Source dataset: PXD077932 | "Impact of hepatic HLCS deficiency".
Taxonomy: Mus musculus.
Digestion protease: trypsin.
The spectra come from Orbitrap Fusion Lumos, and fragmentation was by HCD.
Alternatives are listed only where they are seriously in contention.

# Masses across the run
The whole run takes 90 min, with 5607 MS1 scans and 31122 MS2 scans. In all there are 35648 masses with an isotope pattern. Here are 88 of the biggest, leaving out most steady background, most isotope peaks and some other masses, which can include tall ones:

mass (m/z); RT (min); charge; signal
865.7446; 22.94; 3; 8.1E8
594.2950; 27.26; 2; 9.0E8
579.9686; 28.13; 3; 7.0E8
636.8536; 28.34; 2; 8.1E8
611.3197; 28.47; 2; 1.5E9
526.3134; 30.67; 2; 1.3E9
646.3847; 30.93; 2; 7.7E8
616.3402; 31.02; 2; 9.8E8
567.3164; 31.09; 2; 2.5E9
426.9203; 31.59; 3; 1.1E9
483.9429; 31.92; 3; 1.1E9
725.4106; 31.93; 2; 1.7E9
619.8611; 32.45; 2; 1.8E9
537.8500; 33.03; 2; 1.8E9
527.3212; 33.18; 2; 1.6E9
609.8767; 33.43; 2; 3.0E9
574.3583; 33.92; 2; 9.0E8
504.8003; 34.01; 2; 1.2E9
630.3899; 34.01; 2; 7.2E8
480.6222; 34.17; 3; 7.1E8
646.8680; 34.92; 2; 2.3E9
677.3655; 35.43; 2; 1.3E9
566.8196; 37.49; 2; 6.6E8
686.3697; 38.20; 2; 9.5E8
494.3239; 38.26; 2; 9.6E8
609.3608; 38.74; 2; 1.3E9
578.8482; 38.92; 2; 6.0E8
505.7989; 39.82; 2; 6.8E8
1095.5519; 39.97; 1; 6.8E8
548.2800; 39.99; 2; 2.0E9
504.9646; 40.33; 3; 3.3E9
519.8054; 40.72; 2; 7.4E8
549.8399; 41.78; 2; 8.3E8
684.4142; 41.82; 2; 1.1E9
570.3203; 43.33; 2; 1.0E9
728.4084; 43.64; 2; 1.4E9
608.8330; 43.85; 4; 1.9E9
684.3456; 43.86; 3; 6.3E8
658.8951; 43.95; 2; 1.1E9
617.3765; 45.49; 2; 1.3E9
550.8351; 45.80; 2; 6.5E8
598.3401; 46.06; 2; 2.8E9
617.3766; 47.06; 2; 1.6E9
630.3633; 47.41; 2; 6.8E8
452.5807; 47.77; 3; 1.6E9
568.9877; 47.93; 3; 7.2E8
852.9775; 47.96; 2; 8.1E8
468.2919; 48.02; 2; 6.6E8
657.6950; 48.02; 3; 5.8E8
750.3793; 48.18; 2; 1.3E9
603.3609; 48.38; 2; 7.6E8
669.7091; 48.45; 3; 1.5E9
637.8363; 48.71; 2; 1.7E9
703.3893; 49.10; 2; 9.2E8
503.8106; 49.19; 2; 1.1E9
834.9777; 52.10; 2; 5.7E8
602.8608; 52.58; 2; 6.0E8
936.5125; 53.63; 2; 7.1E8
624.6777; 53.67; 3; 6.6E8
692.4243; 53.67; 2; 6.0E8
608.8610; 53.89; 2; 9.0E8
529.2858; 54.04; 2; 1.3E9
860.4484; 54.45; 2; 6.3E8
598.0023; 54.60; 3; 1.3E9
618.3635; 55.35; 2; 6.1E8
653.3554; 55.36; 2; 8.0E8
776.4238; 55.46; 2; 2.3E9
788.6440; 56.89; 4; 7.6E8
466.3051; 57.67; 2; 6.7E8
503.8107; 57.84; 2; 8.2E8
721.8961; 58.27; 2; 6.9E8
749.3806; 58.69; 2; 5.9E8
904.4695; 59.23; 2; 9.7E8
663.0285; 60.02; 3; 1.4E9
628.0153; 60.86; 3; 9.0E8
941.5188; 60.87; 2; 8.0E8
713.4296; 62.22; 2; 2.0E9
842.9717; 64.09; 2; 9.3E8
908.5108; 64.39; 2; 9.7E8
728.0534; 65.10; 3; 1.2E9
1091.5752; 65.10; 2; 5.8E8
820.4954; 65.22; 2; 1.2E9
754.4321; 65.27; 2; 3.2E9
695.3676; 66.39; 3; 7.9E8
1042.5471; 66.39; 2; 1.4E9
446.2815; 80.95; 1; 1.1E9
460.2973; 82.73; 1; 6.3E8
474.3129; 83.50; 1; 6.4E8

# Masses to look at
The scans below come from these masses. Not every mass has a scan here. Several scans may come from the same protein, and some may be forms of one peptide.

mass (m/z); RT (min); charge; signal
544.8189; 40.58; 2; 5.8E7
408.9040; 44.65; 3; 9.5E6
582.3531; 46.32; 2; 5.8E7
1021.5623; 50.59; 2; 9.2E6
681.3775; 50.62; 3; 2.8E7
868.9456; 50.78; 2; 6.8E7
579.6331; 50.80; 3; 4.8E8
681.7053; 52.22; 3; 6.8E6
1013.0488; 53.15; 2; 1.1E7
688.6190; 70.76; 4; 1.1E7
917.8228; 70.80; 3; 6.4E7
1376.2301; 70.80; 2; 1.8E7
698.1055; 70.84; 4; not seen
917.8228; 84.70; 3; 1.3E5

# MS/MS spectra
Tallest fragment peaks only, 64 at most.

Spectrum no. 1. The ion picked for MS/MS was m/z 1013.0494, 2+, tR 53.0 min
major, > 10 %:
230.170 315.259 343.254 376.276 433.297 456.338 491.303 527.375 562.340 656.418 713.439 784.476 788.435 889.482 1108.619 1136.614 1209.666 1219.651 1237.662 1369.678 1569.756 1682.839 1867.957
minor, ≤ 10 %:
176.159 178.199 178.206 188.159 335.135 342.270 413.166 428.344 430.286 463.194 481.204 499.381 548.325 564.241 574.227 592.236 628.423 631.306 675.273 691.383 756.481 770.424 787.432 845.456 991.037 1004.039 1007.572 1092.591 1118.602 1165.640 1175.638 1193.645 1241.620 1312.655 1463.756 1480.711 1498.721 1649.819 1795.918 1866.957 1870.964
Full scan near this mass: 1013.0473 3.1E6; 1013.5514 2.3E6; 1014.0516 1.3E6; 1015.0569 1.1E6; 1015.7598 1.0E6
Best candidate: (+229.16)-IIAEGAN(-17.03)GPTTPEADK(+229.16)
Confidence: more likely than not, 70%
Annotation:
788.435  y5
230.170  cleaved tag
343.254  b1
376.276  y1
456.338  b2
315.259  a1
656.418  b4
527.375  b3
562.340  y3
1237.662  b11
1369.678  y12
1136.614  b10
1569.756  y14
491.303  y2
713.439  b5
889.482  y6
1682.839  y15
784.476  b6
1209.666  a11
1219.651  b11-H2O
1108.619  a10
1649.819  b15
1498.721  y13
1241.620  y10
428.344  a2
1118.602  b10-H2O
628.423  a4
1004.039  precursor-H2O(2+)
1463.756  b13
1312.655  y11
1480.711  y13-H2O
756.481  a6
499.381  a3
413.166  int PEAD
770.424  y5-H2O
691.383  y4

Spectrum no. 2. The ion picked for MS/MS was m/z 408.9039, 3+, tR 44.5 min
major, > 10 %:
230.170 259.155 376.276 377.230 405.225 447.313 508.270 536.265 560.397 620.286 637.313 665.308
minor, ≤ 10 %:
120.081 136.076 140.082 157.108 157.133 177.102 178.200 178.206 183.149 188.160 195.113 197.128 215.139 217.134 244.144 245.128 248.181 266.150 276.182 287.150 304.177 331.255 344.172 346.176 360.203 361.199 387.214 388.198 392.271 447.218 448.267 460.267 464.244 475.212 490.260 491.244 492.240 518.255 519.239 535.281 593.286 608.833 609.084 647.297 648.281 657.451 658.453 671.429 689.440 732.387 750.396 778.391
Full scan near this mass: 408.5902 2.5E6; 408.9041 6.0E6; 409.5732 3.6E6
Best candidate: RFTMELAK(+229.16)
Confidence: almost certain, 99%
Annotation:
447.313  y2
637.313  a5
376.276  y1
665.308  b5
508.270  a4
536.265  b4
405.225  b3
230.170  cleaved tag
560.397  y3
377.230  a3
304.177  b2
120.081  F immonium
287.150  b2-NH3
750.396  a6
387.214  b3-H2O
388.198  b3-NH3
648.281  b5-NH3
276.182  a2
671.429  y4-H2O
689.440  y4
778.391  b6
519.239  b4-NH3
518.255  b4-H2O
647.297  b5-H2O

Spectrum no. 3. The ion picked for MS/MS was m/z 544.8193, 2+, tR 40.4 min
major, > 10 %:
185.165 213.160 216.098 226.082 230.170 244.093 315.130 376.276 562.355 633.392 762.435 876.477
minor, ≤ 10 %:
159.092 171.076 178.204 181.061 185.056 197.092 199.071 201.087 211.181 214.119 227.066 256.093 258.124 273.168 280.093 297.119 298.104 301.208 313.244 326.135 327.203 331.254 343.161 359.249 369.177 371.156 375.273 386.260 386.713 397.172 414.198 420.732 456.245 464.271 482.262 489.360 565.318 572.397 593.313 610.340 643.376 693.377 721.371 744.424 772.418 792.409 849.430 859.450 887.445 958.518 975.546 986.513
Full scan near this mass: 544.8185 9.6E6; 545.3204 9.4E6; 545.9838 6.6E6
Best candidate: LVNEAWK(+229.16)
Confidence: almost certain, 99%
Annotation:
562.355  y2
376.276  y1
633.392  y3
185.165  a2
876.477  y5
244.093  int NE
230.170  cleaved tag
762.435  y4
213.160  b2
315.130  int NEA
216.098  int NE-CO
226.082  int NE-H2O
327.203  b3
859.450  y5-NH3
744.424  y4-H2O
297.119  int NEA-H2O
214.119  int VN
159.092  W immonium
343.161  int VNE
456.245  b4
975.546  y6
958.518  y6-NH3
359.249  y1-NH3
414.198  int VNEA
258.124  int AW
201.087  int EA

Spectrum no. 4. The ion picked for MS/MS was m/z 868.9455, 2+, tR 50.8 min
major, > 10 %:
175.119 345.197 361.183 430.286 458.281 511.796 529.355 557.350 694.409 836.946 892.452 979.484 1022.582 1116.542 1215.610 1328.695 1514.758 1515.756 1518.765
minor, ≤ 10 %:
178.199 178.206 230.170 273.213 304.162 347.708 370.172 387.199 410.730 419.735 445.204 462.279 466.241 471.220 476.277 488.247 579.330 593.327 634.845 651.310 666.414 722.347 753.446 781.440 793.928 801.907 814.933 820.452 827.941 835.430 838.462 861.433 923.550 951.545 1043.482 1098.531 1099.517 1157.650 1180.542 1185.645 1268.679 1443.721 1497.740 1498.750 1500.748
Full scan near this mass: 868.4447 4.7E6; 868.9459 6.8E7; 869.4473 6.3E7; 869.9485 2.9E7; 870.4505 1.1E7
Best candidate: (+229.16)-DIVHSGLAYTM(+15.99)ER
Confidence: almost certain, 99%
Annotation:
836.946  precursor-CH4SO(2+)
345.197  b1
1116.542  y10-CH4SO
458.281  b2
557.350  b3
979.484  y9-CH4SO
1215.610  y11-CH4SO
1328.695  y12-CH4SO
430.286  a2
694.409  b4
892.452  y8-CH4SO
175.119  y1
511.796  b8(2+)
1022.582  b8
529.355  a3
666.414  a4
951.545  b7
838.462  b6
230.170  cleaved tag
476.277  b7(2+)
923.550  a7
419.735  b6(2+)
781.440  b5
722.347  y6-CH4SO
410.730  b6-H2O(2+)
634.845  b10-H2O(2+)
1185.645  b9
304.162  y2
651.310  y5-CH4SO
835.430  y7-CH4SO
1043.482  y9
1157.650  a9
753.446  a5
488.247  y4-CH4SO
1180.542  y10
387.199  y3-CH4SO
820.452  b6-H2O
1268.679  b10-H2O
593.327  b9(2+)

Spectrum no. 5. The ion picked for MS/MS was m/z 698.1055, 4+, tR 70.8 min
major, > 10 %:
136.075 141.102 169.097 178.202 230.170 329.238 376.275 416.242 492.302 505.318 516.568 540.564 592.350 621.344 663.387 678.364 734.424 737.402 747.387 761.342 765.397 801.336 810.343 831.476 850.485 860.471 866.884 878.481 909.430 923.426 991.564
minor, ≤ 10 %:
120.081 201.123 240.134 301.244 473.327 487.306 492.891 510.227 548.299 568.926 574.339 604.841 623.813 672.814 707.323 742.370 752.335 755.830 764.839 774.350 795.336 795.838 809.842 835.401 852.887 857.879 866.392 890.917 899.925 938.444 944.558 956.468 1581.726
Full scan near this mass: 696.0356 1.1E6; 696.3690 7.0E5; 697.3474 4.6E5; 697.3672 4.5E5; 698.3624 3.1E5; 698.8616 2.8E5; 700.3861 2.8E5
Best candidate: unidentified

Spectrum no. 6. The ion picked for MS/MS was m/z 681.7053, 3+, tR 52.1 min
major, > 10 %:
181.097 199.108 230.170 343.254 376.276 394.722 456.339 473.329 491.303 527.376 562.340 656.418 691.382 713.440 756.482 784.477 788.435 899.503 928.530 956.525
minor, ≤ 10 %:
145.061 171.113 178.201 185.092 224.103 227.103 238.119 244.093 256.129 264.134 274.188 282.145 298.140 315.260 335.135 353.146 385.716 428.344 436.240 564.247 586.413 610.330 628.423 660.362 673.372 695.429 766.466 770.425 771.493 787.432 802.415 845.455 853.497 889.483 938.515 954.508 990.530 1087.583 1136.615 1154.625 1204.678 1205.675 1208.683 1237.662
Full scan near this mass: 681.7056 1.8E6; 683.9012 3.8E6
Best candidate: (+229.16)-IIAEGAN(+0.98)GPTTPEADK(+229.16)
Confidence: almost certain, 99%
Annotation:
788.435  y5
956.525  b8
784.477  b6
713.440  b5
376.276  y1
562.340  y3
899.503  b7
230.170  cleaved tag
656.418  b4
691.382  y4
456.339  b2
527.376  b3
343.254  b1
491.303  y2
394.722  y5(2+)
199.108  int PT
756.482  a6
928.530  a8
181.097  int PT-H2O
315.260  a1
227.103  int PE
889.483  y6
938.515  b8-H2O
171.113  int PT-CO
628.423  a4
673.372  y4-H2O
238.119  int GPT-H2O
1136.615  b10-H2O
695.429  b5-H2O
990.530  y7
766.466  b6-H2O
428.344  a2
1154.625  b10
385.716  y5-H2O(2+)
1087.583  y8
770.425  y5-H2O
256.129  int GPT
1237.662  b11-H2O
244.093  int GAN(+0.98)
436.240  y6-H2O(2+)
298.140  int PEA

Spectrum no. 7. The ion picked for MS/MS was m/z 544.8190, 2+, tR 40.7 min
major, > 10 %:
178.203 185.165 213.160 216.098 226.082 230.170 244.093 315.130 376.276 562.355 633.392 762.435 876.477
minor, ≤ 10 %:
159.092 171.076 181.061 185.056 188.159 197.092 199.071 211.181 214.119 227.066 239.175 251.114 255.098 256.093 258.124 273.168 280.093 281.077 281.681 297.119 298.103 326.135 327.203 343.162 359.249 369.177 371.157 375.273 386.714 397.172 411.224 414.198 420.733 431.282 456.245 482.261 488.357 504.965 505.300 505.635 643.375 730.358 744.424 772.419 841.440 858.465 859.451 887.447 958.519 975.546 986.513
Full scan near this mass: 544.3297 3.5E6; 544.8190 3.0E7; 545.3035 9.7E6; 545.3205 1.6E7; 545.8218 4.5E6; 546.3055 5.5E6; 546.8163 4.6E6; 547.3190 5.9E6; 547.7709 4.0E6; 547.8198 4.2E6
Same precursor as scan 3 and at about the same time. Recurring here: scan 3's b3, b4, y1, y2, y3, y4, y5 and y6.
Best candidate: LVNEAWK(+229.16)
Confidence: almost certain, 99%
Annotation:
562.355  y2
376.276  y1
633.392  y3
185.165  a2
876.477  y5
244.093  int NE
762.435  y4
230.170  cleaved tag
213.160  b2
315.130  int NEA
216.098  int NE-CO
226.082  int NE-H2O
327.203  b3
297.119  int NEA-H2O
859.451  y5-NH3
744.424  y4-H2O
159.092  W immonium
214.119  int VN
343.162  int VNE
975.546  y6
958.519  y6-NH3
258.124  int AW
456.245  b4
359.249  y1-NH3
414.198  int VNEA
858.465  y5-H2O

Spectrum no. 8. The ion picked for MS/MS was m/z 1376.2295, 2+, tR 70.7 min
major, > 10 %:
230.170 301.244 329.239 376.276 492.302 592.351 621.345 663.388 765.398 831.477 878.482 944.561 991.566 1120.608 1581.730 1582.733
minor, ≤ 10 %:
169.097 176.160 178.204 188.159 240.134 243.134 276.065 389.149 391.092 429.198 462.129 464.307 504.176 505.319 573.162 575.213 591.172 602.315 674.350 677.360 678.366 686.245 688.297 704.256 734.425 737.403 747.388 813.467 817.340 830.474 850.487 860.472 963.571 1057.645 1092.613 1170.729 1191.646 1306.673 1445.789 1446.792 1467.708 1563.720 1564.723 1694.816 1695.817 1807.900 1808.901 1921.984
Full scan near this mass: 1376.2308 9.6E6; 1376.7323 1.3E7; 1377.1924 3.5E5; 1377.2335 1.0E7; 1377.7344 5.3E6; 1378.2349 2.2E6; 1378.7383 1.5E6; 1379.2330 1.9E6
Best candidate: (+229.16)-VYEGSILEADC(+57.02)DILIPAASEK(+229.16)
Confidence: almost certain, 99%
Annotation:
831.477  y6
765.398  b5
230.170  cleaved tag
878.482  b6
991.566  b7
1582.733  b12 13C
1120.608  b8
329.239  b1
621.345  b3
376.276  y1
592.351  y3
1581.730  b12
944.561  y7
663.388  y4
492.302  b2
301.244  a1
678.366  b4
850.487  a6
737.403  a5
1306.673  b10
505.319  y2
1695.817  b13 13C
860.472  b6-H2O
1191.646  b9
1808.901  b14 13C
1057.645  y8
747.388  b5-H2O
813.467  y6-H2O
1694.816  b13
1170.729  y9
734.425  y5
391.092  int DC(+57.02)D
1807.900  b14
276.065  int DC(+57.02)
462.129  int ADC(+57.02)D
464.307  a2
240.134  int PAA
389.149  int C(+57.02)DI
1092.613  a8
1564.723  b12-H2O 13C
1563.720  b12-H2O
1446.792  y11 13C
243.134  int LE
963.571  a7
1445.789  y11
504.176  int DC(+57.02)DI
169.097  int PA
429.198  int LEAD

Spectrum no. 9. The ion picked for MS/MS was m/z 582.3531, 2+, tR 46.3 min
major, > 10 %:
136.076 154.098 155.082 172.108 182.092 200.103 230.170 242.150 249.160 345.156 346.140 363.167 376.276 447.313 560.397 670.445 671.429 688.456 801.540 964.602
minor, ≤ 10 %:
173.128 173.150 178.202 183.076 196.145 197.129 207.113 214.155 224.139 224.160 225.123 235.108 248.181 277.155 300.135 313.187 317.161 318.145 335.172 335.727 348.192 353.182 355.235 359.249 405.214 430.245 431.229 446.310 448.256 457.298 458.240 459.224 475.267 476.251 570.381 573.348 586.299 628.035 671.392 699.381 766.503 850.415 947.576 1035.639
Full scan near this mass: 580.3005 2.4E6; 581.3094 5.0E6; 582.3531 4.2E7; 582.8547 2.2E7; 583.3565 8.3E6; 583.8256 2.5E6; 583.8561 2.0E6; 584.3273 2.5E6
Best candidate: QAYIQLAK(+229.16)
Confidence: almost certain, 99%
Annotation:
447.313  y2
560.397  y3
688.456  y4
363.167  b3
376.276  y1
136.076  Y immonium
671.429  y4-NH3
801.540  y5
200.103  b2
182.092  b2-H2O
345.156  b3-H2O
230.170  cleaved tag
172.108  a2
964.602  y6
346.140  b3-NH3
249.160  int YI-CO
670.445  y4-H2O
242.150  int IQ
183.076  b2-NH3
405.214  int YIQ
458.240  b4-H2O
586.299  b5-H2O
459.224  b4-NH3
235.108  int AY
214.155  int IQ-CO
573.348  precursor-H2O(2+)
277.155  int YI
1035.639  y7
476.251  b4
313.187  int QLA
207.113  int AY-CO
335.172  a3
355.235  int IQL
359.249  y1-NH3
348.192  int AYI
699.381  b6-H2O
448.256  a4
947.576  y6-NH3

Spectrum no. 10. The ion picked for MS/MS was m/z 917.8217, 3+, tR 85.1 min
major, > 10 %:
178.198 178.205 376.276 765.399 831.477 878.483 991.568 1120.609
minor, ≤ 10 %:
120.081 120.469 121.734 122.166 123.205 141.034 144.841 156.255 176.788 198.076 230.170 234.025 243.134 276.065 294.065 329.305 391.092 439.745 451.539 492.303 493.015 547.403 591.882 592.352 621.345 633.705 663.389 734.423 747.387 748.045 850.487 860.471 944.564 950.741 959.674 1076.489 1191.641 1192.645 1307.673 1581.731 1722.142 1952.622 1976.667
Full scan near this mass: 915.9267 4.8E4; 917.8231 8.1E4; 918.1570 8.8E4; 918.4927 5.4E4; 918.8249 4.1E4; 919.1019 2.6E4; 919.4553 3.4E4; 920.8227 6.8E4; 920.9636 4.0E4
The same neutral mass as scan 8, in a different charge state, but 14 min later. Shared peaks include that scan's b9, b12, y1, y3, y4, y5, y6 and y7.
Best candidate: (+229.16)-VYEGSILEADC(+57.02)DILIPAASEK(+229.16)
Confidence: almost certain, 99%
Annotation:
831.477  y6
878.483  b6
1120.609  b8
991.568  b7
376.276  y1
765.399  b5
663.389  y4
1581.731  b12
592.352  y3
230.170  cleaved tag
1192.645  b9 13C
276.065  int DC(+57.02)
944.564  y7
1191.641  b9
391.092  int DC(+57.02)D
850.487  a6
860.471  b6-H2O
621.345  b3
243.134  int LE
492.303  b2
747.387  b5-H2O
734.423  y5

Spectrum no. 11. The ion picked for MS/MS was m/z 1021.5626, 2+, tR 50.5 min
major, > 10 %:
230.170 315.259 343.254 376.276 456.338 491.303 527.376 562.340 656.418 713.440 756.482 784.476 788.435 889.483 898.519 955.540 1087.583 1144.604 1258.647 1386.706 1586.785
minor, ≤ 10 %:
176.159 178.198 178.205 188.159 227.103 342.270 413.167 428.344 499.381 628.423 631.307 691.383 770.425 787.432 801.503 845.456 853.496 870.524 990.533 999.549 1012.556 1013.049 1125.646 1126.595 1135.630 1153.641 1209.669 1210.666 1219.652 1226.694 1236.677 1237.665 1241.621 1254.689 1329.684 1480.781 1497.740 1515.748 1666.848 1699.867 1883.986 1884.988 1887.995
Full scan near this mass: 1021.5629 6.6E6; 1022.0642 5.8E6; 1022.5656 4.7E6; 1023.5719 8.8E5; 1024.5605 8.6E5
Against scan 6, this peptide measures about 0.98 Da lighter. Shared peaks include that scan's y1, y2, y3, y4, y5, y6, y7 and y8. Moved by the same mass: scan 6's b7 to 898.519, b8 to 955.540, b10 to 1153.641.
Best candidate: (+229.16)-IIAEGANGPTTPEADK(+229.16)
Confidence: almost certain, 99%
Annotation:
788.435  y5
230.170  cleaved tag
376.276  y1
343.254  b1
456.338  b2
656.418  b4
315.259  a1
527.376  b3
713.440  b5
898.519  b7
1144.604  y9
784.476  b6
562.340  y3
955.540  b8
1087.583  y8
889.483  y6
1386.706  y12
491.303  y2
1258.647  y10
756.482  a6
1586.785  y14
628.423  a4
1013.049  precursor-NH3(2+)
1254.689  b11
1153.641  b10
428.344  a2
1236.677  b11-H2O
1012.556  precursor-H2O(2+)
870.524  a7
1329.684  y11
1515.748  y13
1226.694  a11
1666.848  b15
1699.867  y15
1135.630  b10-H2O
1241.621  y10-NH3
1125.646  a10
1237.665  b11-NH3
691.383  y4
413.167  int PEAD
770.425  y5-H2O
990.533  y7
499.381  a3
1480.781  b13
1497.740  y13-H2O
1126.595  y9-H2O
227.103  int PE

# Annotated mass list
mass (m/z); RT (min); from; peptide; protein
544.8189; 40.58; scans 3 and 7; LVNEAWK(+229.16); Tfam
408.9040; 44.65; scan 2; RFTMELAK(+229.16); Glud1
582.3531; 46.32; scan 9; QAYIQLAK(+229.16); Tfam
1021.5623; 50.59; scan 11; (+229.16)-IIAEGANGPTTPEADK(+229.16); Glud1
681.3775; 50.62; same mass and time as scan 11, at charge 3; (+229.16)-IIAEGANGPTTPEADK(+229.16); Glud1
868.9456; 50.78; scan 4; (+229.16)-DIVHSGLAYTM(+15.99)ER; Glud1
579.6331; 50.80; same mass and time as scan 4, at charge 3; (+229.16)-DIVHSGLAYTM(+15.99)ER; Glud1
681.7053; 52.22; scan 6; (+229.16)-IIAEGAN(+0.98)GPTTPEADK(+229.16); Glud1
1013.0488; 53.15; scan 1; (+229.16)-IIAEGAN(-17.03)GPTTPEADK(+229.16) (uncertain); Glud1, if the peptide is right
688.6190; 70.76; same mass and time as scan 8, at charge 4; (+229.16)-VYEGSILEADC(+57.02)DILIPAASEK(+229.16); Glud1
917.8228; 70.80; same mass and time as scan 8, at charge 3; (+229.16)-VYEGSILEADC(+57.02)DILIPAASEK(+229.16); Glud1
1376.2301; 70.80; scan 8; (+229.16)-VYEGSILEADC(+57.02)DILIPAASEK(+229.16); Glud1
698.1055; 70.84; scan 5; not assigned; -
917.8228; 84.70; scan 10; (+229.16)-VYEGSILEADC(+57.02)DILIPAASEK(+229.16); Glud1

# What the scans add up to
- Scans 2, 4, 6, 8, 10 and 11: 4 peptides of Glutamate dehydrogenase 1, mitochondrial (Glud1, P26443). These scans cover residues 204-211, 366-386, 400-415 and 504-516 of its 558 residues. Scan 1 may belong here too.
- Scans 3, 7 and 9: 2 peptides of Transcription factor A, mitochondrial (Tfam, P40630). These scans cover residues 183-189 and 197-204 of its 243 residues.